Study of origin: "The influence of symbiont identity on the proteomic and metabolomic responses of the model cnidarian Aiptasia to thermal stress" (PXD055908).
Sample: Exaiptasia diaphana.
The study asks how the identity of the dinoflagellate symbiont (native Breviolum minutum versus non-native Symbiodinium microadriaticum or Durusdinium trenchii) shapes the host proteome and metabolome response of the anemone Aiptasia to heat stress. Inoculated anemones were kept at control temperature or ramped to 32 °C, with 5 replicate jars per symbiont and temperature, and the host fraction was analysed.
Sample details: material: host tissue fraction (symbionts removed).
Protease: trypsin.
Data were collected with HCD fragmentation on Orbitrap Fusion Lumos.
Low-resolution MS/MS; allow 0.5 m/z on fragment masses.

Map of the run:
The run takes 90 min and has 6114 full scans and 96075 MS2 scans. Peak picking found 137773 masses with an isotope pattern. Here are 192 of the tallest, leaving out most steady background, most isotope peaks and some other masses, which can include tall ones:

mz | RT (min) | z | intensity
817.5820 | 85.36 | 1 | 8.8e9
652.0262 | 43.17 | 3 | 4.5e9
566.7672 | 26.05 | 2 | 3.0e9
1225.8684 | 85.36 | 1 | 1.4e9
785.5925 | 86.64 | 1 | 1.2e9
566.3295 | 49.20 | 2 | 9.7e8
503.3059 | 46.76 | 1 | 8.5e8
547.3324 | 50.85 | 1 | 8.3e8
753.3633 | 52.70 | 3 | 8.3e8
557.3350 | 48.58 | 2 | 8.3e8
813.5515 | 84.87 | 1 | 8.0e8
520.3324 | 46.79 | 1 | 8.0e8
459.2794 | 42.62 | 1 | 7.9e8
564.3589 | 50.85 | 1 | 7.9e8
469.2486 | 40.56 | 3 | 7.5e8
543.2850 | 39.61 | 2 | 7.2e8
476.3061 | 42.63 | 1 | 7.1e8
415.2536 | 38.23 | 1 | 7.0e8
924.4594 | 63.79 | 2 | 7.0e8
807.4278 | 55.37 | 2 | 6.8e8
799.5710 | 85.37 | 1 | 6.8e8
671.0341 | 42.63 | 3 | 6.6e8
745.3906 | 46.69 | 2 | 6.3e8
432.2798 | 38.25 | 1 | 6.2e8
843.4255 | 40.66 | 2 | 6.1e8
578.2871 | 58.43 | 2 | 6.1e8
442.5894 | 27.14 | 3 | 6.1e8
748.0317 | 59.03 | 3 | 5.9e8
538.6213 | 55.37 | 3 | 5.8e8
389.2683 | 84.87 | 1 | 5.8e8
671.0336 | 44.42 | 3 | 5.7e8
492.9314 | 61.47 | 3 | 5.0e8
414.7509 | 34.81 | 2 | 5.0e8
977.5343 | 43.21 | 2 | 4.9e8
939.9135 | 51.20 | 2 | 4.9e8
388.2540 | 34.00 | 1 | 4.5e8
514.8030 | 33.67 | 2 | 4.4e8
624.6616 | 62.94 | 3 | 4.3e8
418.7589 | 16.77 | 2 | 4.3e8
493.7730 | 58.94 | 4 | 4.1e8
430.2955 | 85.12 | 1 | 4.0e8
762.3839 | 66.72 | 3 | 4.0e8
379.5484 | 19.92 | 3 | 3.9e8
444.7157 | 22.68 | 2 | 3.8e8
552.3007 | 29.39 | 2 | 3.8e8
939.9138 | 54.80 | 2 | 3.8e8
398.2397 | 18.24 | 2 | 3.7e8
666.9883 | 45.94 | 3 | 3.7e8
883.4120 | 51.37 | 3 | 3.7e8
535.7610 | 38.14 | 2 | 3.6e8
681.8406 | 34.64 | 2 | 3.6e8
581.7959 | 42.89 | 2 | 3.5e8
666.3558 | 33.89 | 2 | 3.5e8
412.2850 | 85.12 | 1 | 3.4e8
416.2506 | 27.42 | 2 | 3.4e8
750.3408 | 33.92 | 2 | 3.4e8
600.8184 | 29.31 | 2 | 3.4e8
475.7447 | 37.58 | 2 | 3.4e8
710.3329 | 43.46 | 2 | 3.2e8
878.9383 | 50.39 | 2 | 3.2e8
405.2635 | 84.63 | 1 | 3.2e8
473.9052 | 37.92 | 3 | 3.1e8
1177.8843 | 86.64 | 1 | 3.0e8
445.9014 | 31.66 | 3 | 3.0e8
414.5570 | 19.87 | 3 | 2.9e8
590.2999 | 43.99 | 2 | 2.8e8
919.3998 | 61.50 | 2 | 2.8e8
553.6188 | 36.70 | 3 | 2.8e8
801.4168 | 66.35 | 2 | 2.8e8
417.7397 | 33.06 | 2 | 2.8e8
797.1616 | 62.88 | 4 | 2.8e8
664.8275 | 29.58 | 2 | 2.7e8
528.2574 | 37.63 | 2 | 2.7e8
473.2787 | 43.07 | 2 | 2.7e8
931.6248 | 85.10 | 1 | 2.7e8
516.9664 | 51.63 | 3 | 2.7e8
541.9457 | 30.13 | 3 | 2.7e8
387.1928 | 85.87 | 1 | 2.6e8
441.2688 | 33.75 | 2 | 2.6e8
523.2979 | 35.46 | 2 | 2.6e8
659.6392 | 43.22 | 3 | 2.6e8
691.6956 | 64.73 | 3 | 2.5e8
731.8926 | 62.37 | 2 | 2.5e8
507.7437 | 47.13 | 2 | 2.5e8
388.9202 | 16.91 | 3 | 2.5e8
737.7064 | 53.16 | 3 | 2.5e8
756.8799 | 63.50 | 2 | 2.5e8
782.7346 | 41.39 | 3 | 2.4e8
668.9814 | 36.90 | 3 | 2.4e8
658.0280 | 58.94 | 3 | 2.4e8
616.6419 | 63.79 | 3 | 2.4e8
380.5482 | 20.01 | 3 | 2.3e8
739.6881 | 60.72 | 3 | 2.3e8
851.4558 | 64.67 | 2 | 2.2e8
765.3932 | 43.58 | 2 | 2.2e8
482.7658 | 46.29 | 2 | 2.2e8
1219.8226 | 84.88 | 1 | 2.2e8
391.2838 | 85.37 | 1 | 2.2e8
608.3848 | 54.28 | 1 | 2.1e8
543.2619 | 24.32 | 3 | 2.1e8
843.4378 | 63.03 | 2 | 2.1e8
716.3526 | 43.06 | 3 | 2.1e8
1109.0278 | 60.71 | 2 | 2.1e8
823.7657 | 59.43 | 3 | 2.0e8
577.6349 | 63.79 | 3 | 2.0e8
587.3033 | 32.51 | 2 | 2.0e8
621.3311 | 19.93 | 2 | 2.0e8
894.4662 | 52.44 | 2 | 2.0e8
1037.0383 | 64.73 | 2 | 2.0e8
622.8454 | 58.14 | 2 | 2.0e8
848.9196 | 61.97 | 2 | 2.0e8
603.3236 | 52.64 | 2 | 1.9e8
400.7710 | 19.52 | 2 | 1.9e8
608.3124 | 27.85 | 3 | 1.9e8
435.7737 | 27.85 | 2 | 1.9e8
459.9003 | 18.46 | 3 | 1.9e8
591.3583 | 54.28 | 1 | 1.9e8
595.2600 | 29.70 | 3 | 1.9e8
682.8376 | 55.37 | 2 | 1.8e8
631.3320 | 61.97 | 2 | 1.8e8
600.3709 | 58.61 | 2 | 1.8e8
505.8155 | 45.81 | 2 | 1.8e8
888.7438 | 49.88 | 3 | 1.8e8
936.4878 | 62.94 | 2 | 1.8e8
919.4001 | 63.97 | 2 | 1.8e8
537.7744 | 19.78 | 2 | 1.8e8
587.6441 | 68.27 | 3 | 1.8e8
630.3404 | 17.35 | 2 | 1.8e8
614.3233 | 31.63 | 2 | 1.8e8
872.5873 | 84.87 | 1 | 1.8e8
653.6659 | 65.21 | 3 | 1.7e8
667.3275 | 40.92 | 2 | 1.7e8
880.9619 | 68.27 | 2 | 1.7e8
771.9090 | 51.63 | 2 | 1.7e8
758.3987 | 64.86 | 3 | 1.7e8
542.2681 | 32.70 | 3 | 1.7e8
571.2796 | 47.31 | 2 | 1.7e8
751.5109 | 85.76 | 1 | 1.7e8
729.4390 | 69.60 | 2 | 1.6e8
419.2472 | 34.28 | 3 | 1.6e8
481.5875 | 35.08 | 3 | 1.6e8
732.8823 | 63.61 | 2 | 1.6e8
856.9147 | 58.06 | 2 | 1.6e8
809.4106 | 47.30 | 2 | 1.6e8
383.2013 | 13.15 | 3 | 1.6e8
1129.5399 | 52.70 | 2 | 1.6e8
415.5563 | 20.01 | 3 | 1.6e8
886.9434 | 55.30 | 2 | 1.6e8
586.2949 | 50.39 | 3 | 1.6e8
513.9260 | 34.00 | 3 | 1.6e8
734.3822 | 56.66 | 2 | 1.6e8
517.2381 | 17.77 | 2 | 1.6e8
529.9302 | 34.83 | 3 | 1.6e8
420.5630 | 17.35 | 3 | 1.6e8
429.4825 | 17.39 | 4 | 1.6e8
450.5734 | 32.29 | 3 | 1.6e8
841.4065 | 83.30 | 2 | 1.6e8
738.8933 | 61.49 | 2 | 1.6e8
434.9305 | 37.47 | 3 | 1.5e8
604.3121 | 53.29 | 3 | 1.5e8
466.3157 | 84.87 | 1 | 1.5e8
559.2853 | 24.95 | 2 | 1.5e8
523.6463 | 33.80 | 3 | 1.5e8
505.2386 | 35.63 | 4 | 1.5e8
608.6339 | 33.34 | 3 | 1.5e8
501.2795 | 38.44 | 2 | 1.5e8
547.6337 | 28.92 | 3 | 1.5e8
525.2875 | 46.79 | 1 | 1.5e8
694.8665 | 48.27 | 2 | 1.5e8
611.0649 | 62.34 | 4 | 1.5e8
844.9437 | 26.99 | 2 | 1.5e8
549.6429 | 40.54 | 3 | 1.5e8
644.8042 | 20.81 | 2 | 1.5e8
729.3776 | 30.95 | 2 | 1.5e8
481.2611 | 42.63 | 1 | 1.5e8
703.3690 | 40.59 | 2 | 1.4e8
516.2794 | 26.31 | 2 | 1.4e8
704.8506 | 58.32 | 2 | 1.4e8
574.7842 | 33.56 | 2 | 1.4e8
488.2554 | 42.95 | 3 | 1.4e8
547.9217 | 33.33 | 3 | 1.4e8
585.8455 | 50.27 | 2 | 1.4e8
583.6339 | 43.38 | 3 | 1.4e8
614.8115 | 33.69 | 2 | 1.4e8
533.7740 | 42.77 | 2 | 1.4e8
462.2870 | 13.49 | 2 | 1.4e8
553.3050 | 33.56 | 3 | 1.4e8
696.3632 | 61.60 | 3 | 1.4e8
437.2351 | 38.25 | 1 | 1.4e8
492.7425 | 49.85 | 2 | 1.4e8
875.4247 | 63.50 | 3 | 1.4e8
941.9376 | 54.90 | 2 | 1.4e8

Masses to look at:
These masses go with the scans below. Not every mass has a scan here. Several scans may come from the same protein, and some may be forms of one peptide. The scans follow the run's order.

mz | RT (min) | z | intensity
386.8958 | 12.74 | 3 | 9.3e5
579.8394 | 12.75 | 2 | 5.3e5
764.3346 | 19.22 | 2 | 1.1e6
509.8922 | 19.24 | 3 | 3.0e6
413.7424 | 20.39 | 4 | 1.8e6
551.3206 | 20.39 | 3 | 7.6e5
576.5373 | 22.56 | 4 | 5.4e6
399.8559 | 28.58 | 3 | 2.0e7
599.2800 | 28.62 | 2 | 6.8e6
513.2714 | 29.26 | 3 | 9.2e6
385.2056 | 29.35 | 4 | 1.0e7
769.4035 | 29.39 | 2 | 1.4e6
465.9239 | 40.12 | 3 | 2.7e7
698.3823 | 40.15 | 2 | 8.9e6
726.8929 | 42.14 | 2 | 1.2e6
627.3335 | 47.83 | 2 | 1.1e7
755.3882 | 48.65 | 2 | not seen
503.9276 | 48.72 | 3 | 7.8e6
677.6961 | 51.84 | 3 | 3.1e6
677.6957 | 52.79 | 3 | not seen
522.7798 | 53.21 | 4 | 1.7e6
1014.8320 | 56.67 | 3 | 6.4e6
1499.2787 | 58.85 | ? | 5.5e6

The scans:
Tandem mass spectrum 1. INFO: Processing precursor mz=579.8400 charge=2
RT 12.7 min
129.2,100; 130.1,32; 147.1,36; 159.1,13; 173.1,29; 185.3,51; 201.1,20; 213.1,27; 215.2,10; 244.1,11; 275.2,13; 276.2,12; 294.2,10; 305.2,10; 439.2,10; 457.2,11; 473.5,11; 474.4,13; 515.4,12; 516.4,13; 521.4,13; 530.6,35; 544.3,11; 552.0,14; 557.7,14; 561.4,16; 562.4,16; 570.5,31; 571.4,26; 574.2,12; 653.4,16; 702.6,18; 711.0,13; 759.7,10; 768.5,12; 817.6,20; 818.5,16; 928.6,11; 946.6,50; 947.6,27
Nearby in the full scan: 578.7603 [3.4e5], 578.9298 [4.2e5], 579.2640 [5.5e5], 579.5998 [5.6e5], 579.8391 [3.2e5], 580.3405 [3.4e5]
Peaks accounted for:
129.2 y1-H2O
185.3 a2
946.6 y8
147.1 y1
530.6 y9++
570.5 p-H2O++
947.6 y8 M+1
213.1 b2
817.6 y7
702.6 y6
275.2 y2
516.4 y4
928.6 y8-H2O
457.2 b4
439.2 b4-H2O
Possible sequences:
1) VLEDADLKKK, 99%
From: Uncharacterized protein (A0A913YB00)

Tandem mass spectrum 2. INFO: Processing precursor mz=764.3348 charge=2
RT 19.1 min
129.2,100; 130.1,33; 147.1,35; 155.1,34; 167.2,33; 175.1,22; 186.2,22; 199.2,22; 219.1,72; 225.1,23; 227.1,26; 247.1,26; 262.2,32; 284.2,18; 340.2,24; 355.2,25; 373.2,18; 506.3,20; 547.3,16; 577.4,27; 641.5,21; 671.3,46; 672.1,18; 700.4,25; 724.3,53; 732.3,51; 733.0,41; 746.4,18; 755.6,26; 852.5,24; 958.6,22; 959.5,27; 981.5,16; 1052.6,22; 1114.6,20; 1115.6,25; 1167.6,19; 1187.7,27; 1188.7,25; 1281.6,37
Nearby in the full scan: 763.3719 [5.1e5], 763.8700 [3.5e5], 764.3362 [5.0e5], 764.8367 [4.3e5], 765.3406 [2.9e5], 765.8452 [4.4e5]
Peaks accounted for:
129.2 y1-H2O
219.1 a2
724.3 y6
1281.6 y11
147.1 y1
262.2 y2
577.4 y5
247.1 b2
755.6 p-H2O++
852.5 y7
1052.6 y9
641.5 y11++
506.3 y4
1167.6 y10
373.2 y3-H2O
547.3 b5
981.5 y8
Possible sequences:
1) M(+15.99)VNDAEKFADEDK, 99%
From: Uncharacterized protein (A0A913YB00)

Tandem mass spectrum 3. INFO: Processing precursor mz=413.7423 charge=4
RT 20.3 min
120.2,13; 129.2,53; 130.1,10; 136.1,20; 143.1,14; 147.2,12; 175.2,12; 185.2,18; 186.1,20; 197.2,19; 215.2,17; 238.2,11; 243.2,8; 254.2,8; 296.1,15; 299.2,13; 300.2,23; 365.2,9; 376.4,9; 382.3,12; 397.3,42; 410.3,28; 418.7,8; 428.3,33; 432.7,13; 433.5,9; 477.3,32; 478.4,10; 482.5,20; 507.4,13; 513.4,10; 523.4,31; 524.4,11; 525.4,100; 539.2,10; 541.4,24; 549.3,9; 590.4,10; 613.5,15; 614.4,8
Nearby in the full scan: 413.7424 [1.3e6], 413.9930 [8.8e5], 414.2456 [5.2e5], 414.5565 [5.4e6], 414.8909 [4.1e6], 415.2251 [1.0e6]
Peaks accounted for:
129.2 b2++
477.3 y5
482.5 b8++
432.7 b7++
175.2 y1
478.4 y5 M+1
539.2 b9++
376.4 b6++
243.2 b4++
Possible sequences:
1) KKDIHEIVLVGGSTR, 99%
From: Uncharacterized protein (A0A913YB00)

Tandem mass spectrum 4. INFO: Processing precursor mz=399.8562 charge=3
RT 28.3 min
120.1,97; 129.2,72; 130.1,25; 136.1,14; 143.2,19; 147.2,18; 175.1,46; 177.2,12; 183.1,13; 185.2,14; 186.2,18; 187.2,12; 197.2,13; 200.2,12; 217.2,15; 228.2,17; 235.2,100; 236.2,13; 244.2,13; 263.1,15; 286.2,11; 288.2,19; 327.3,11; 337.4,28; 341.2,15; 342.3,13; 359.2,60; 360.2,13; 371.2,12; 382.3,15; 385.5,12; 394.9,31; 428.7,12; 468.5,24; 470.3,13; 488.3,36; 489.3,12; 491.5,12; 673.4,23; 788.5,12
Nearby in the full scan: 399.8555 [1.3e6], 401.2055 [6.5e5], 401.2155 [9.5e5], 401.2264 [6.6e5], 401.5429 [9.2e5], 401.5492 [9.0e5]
Peaks accounted for:
235.2 a2
120.1 F immonium
359.2 y3
175.1 y1
488.3 y4
394.9 y7++
337.4 y6++
468.5 y8++
673.4 y6
341.2 y3-H2O
263.1 b2
360.2 y3 M+1
470.3 y4-H2O
244.2 y2-H2O
788.5 y7
489.3 y4 M+1
Possible sequences:
1) DFFDGKEPSR, 99%
From: Uncharacterized protein (A0A913YB00)

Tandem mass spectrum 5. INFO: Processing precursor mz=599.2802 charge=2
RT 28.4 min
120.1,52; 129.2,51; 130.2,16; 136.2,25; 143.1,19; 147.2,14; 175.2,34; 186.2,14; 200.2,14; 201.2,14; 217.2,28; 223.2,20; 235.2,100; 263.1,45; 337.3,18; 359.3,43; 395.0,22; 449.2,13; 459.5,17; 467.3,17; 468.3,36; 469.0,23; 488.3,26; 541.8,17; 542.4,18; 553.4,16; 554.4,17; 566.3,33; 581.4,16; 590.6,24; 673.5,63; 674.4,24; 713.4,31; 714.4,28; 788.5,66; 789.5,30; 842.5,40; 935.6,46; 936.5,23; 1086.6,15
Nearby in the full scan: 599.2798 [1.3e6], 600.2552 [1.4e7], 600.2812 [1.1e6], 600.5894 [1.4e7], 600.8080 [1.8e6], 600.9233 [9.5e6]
The same neutral mass as scan 4, in a different charge state and at about the same time. Recurring here: scan 4's y1, y3, y4, y6, y6++, y7, y7++ and y8++.
Peaks accounted for:
235.2 a2
788.5 y7
673.5 y6
120.1 F immonium
935.6 y8
263.1 b2
359.3 y3
468.3 y8++
175.2 y1
789.5 y7 M+1
488.3 y4
590.6 p-H2O++
674.4 y6 M+1
395.0 y7++
337.3 y6++
459.5 y8-H2O++
541.8 y9++
Possible sequences:
1) DFFDGKEPSR, 99%
From: Uncharacterized protein (A0A913YB00)

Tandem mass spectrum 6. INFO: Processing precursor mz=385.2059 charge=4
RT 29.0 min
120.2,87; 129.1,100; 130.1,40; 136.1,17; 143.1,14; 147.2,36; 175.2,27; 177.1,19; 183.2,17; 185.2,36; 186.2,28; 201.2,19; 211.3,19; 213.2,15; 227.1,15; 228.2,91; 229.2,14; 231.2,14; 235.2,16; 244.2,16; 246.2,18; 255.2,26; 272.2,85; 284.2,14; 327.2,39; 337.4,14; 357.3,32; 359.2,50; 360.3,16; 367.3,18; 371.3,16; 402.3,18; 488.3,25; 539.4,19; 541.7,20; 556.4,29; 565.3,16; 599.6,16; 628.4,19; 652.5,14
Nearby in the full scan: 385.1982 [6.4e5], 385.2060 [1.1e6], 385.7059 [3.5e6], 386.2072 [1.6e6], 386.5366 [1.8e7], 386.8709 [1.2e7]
Against scan 4, the neutral mass is about 340.25 Da heavier. Shared peaks include scan 4's y1, y3, y4 and y6++.
Peaks accounted for:
120.2 F immonium
359.2 y3
185.2 a2
175.2 y1
488.3 y4
541.7 y9++
244.2 y2-H2O
599.6 y10++
360.3 y3 M+1
213.2 b2
337.4 y6++
Possible sequences:
1) LVKDFFDGKEPSR, 99%
From: Uncharacterized protein (A0A913YB00)

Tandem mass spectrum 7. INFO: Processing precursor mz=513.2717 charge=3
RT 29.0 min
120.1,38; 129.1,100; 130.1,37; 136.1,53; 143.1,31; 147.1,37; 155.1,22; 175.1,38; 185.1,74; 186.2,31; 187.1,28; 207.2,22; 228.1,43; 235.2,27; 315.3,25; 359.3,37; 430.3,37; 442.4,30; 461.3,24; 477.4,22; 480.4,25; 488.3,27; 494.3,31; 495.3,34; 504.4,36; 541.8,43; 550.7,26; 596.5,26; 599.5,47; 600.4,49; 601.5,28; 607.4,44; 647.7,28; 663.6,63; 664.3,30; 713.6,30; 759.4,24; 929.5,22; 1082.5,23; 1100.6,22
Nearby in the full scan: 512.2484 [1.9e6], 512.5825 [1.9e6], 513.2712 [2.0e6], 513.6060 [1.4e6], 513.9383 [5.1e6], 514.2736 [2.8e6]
The same neutral mass as scan 6, in a different charge state and at about the same time. Shared peaks include that scan's y1, y3, y4, y9++ and y10++.
Peaks accounted for:
185.1 a2
663.6 y11++
599.5 y10++
541.8 y9++
120.1 F immonium
175.1 y1
359.3 y3
488.3 y4
1082.5 y9
Possible sequences:
1) LVKDFFDGKEPSR, 99%
From: Uncharacterized protein (A0A913YB00)

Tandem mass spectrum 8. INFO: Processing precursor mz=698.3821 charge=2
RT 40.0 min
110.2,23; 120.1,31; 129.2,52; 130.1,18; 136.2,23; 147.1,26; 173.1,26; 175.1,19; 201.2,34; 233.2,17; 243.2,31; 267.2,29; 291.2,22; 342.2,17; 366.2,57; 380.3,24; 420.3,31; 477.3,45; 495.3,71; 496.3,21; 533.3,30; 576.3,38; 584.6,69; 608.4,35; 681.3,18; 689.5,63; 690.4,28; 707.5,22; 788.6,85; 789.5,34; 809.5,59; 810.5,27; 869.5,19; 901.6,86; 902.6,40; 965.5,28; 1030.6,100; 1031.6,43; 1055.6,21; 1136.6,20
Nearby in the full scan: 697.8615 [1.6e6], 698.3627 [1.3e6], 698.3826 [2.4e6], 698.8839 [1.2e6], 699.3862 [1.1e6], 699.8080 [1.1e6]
Peaks accounted for:
1030.6 y10
901.6 y9
788.6 y8
495.3 b4
584.6 y11++
366.2 b3
477.3 y5
1031.6 y10 M+1
902.6 y9 M+1
576.3 y6
608.4 b5
789.5 y8 M+1
201.2 a2
420.3 y4
110.2 H immonium
707.5 b6
496.3 b4 M+1
175.1 y1
Possible sequences:
1) DIHEIVLVGGSTR, 99%
From: Uncharacterized protein (A0A913YB00)

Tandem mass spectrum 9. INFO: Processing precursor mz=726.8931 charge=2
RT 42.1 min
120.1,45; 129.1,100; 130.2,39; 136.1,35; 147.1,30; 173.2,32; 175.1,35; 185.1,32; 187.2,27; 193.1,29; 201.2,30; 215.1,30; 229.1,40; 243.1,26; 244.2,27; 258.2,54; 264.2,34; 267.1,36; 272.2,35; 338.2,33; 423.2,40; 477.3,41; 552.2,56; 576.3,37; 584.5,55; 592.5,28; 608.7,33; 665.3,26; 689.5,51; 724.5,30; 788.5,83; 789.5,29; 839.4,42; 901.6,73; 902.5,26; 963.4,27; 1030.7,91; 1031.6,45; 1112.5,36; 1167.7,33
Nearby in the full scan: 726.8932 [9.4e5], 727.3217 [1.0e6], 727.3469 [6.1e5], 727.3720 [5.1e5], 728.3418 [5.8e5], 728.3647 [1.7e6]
Compared with scan 8, the neutral mass is about 57.02 Da heavier. Shared peaks include that scan's y1, y5, y6, y8, y9, y10 and y11++. Moved by the same mass: that scan's b3 to 423.2, b4 to 552.2, b5 to 665.3.
Peaks accounted for:
1030.7 y10
788.5 y8
901.6 y9
552.2 b4
584.5 y11++
258.2 a2
689.5 y7
1031.6 y10 M+1
477.3 y5
423.2 b3
576.3 y6
175.1 y1
1167.7 y11
173.2 b1
789.5 y8 M+1
902.5 y9 M+1
665.3 b5
Possible sequences:
1) (+57.02)-DIHEIVLVGGSTR, 80%
From: Uncharacterized protein (A0A913YB00), if the peptide is right

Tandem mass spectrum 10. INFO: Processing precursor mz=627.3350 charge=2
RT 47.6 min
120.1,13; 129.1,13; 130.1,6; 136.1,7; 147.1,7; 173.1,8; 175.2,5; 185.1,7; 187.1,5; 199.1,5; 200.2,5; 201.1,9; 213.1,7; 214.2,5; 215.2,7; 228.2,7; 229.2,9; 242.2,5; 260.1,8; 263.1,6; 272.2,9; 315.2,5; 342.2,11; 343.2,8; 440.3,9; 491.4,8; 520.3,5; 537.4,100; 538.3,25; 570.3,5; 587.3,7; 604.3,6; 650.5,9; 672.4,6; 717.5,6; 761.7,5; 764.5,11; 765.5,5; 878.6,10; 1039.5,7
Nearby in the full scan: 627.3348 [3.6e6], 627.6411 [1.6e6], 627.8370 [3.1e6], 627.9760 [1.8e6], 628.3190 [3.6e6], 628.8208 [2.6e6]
Peaks accounted for:
537.4 y5
538.3 y5 M+1
764.5 y7
878.6 y8
272.2 y2
440.3 y4
650.5 y6
587.3 b5-NH3
717.5 b6
604.3 b5
263.1 b2
520.3 y5-NH3
175.2 y1
765.5 y7 M+1
Possible sequences:
1) FDLNNIPPAPR, 99%
From: Uncharacterized protein (A0A913YB00)

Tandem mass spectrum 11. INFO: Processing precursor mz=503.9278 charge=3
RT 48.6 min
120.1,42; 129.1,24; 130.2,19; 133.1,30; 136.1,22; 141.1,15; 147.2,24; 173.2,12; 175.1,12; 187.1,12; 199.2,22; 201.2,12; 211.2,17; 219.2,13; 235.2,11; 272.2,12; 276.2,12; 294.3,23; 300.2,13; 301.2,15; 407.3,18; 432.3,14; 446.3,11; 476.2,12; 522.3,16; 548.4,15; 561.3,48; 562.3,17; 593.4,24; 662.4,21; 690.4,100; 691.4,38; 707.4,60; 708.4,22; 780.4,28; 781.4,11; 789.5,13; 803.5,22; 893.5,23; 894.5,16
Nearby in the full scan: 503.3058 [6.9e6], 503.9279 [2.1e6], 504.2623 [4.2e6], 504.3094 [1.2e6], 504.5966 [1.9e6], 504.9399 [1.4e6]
Peaks accounted for:
690.4 b5
707.4 y6
561.3 b4
120.1 F immonium
593.4 y5
147.2 y1
129.1 b1
294.3 y2
708.4 y6 M+1
803.5 b6
662.4 a5
407.3 y3
562.3 b4 M+1
522.3 y4
432.3 b3
276.2 y2-H2O
Possible sequences:
1) (+57.02)-ARFEELNADLFK, 35%
2) ARFE(+57.02)ELNADLFK, 25%
From: Uncharacterized protein (A0A913YB00), if the peptide is right

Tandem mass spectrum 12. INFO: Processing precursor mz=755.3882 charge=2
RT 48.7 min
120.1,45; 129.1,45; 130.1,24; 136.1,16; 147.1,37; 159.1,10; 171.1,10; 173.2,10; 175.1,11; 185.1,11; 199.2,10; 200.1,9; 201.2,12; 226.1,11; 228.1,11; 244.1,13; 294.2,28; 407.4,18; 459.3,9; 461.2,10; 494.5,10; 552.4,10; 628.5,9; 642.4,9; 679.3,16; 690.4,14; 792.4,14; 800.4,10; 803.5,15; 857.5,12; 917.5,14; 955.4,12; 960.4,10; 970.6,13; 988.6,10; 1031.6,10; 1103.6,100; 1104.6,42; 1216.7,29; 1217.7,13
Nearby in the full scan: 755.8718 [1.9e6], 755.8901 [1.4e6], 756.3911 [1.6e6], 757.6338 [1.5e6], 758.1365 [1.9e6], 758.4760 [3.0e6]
Peaks accounted for:
1103.6 b9
120.1 F immonium
129.1 y1-H2O
1104.6 b9 M+1
147.1 y1
1216.7 b10
294.2 y2
407.4 y3
803.5 b6
917.5 b7
690.4 b5
1217.7 b10 M+1
970.6 b8-H2O
228.1 b2
552.4 b9++
988.6 b8
459.3 b7++
Possible sequences:
1) ARFE(+57.02)ELNADLFK, 30%
2) ARFEE(+57.02)LNADLFK, 30%
From: Uncharacterized protein (A0A913YB00), if the peptide is right

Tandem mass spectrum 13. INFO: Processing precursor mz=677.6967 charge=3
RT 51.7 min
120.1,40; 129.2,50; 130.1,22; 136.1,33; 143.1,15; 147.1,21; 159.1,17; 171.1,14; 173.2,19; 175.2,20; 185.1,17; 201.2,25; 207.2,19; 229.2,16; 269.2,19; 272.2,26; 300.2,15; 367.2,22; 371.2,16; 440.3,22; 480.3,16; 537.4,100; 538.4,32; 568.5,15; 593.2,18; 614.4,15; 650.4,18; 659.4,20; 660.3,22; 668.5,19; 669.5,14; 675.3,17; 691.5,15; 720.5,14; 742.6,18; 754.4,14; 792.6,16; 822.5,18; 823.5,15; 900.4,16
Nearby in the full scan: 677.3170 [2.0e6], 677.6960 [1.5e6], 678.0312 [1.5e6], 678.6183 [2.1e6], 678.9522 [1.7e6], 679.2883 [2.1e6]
Against scan 10, this peptide measures about 777.41 Da heavier. Shared peaks include that scan's y1, y2, y4 and y5.
Peaks accounted for:
537.4 y5
120.1 F immonium
538.4 y5 M+1
272.2 y2
440.3 y4
367.2 b3
175.2 y1
269.2 y5++
593.2 b5
650.4 y6 or b6
480.3 b4
568.5 b10-H2O++
691.5 b12++ or y12++
Possible sequences:
1) DNHLLGKFDLNNIPPAPR, 99%
From: Uncharacterized protein (A0A913YB00)

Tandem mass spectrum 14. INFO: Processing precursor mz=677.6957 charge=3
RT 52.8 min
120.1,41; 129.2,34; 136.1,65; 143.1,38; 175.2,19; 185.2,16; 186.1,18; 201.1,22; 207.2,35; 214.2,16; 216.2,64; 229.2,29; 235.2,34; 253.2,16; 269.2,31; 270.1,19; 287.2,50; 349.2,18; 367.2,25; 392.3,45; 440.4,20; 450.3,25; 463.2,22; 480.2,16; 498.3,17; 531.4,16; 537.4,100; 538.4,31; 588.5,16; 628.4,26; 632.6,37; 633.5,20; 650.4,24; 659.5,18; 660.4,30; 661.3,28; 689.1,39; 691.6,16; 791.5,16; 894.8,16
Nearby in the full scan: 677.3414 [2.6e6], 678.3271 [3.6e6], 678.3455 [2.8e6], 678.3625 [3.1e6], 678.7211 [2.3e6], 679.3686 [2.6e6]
Same precursor as scan 13. Recurring here: that scan's b3, b4, y1, y4, y5 and y5++.
Peaks accounted for:
537.4 y5
120.1 F immonium
538.4 y5 M+1
269.2 y5++
367.2 b3
650.4 y6 or b6
463.2 b4-NH3 or b8++
440.4 y4
175.2 y1
349.2 b3-H2O
691.6 y12++ or b12++
480.2 b4
531.4 b14+++
Possible sequences:
1) DNHLLGKFDLNNIPPAPR, 99%
From: Uncharacterized protein (A0A913YB00)

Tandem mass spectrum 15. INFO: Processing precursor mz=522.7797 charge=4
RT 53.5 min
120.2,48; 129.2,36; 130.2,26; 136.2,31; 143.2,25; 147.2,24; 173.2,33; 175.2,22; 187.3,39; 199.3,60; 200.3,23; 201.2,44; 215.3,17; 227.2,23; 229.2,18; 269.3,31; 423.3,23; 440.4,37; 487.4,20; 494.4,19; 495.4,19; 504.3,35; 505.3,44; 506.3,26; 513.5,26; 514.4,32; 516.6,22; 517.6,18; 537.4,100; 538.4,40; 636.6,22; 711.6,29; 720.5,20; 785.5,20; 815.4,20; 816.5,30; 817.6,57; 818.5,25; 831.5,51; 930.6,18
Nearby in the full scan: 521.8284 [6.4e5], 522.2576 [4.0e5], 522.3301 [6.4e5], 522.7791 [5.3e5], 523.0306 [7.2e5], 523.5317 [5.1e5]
Peaks accounted for:
537.4 y5 or b4
817.6 b7-H2O
120.2 F immonium
440.4 y4
173.2 b1
269.3 b4++ or y5++
818.5 b7-H2O M+1
423.3 y4-NH3
175.2 y1
Possible sequences:
1) (+57.02)-DNHLLGKFDLNNIPPAPR, 25%
2) DNH(+57.02)LLGKFDLNNIPPAPR, 10%
From: Uncharacterized protein (A0A913YB00), if the peptide is right

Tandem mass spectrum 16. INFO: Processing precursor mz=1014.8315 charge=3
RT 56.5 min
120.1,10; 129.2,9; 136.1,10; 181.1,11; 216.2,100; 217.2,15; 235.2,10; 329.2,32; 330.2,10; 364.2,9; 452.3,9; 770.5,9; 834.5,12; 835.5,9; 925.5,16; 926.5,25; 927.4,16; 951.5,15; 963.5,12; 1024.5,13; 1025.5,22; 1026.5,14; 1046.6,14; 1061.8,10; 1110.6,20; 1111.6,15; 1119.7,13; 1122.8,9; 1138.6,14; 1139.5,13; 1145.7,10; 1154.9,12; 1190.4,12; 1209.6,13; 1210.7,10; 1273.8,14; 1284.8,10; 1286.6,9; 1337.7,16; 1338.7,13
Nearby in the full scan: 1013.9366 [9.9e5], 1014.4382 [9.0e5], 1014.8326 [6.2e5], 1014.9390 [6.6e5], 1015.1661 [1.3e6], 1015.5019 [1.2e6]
Peaks accounted for:
216.2 b2
329.2 b3
1110.6 y9
1337.7 y11
1111.6 y9 M+1
1338.7 y11 M+1
1209.6 y10
834.5 y7
1154.9 y20++
1190.4 y21++
963.5 y8
1145.7 y20-H2O++ or b11-H2O
1061.8 y18++
1210.7 y10 M+1
120.1 F immonium
129.2 y1-H2O
Possible sequences:
1) SQIFSTAADNQQTVTIQVFEGERPM(+15.99)TK, 90%
From: Uncharacterized protein (A0A913YB00)

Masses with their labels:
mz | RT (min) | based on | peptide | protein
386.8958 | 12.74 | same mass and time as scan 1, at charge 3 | VLEDADLKKK | Uncharacterized protein (A0A913YB00)
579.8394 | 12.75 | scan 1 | VLEDADLKKK | Uncharacterized protein (A0A913YB00)
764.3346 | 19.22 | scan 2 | M(+15.99)VNDAEKFADEDK | Uncharacterized protein (A0A913YB00)
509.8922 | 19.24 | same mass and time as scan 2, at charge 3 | M(+15.99)VNDAEKFADEDK | Uncharacterized protein (A0A913YB00)
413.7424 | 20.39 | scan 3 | KKDIHEIVLVGGSTR | Uncharacterized protein (A0A913YB00)
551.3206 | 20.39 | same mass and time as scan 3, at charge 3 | KKDIHEIVLVGGSTR | Uncharacterized protein (A0A913YB00)
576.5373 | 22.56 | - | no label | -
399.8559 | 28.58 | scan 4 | DFFDGKEPSR | Uncharacterized protein (A0A913YB00)
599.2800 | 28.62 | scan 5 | DFFDGKEPSR | Uncharacterized protein (A0A913YB00)
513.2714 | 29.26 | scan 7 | LVKDFFDGKEPSR | Uncharacterized protein (A0A913YB00)
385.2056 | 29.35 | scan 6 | LVKDFFDGKEPSR | Uncharacterized protein (A0A913YB00)
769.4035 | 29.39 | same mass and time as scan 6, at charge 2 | LVKDFFDGKEPSR | Uncharacterized protein (A0A913YB00)
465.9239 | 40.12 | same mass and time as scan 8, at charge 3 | DIHEIVLVGGSTR | Uncharacterized protein (A0A913YB00)
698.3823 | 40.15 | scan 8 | DIHEIVLVGGSTR | Uncharacterized protein (A0A913YB00)
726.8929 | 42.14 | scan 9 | (+57.02)-DIHEIVLVGGSTR (uncertain) | Uncharacterized protein (A0A913YB00), if the peptide is right
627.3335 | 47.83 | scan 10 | FDLNNIPPAPR | Uncharacterized protein (A0A913YB00)
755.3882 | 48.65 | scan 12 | ARFE(+57.02)ELNADLFK (only a guess) | Uncharacterized protein (A0A913YB00), if the peptide is right
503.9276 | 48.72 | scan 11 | (+57.02)-ARFEELNADLFK (only a guess) | Uncharacterized protein (A0A913YB00), if the peptide is right
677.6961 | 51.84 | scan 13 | DNHLLGKFDLNNIPPAPR | Uncharacterized protein (A0A913YB00)
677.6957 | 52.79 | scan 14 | DNHLLGKFDLNNIPPAPR | Uncharacterized protein (A0A913YB00)
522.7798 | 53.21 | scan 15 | (+57.02)-DNHLLGKFDLNNIPPAPR (only a guess) | Uncharacterized protein (A0A913YB00), if the peptide is right
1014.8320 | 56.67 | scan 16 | SQIFSTAADNQQTVTIQVFEGERPM(+15.99)TK | Uncharacterized protein (A0A913YB00)
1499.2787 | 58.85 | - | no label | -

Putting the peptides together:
- Scans 1, 2, 3, 4, 5, 6, 7, 8, 10, 13, 14 and 16: 9 peptides of Uncharacterized protein (A0A913YB00). These scans cover residues 355-377, 384-396, 458-502 and 551-563 of its 676 residues. Scans 9, 11, 12 and 15 may belong here too.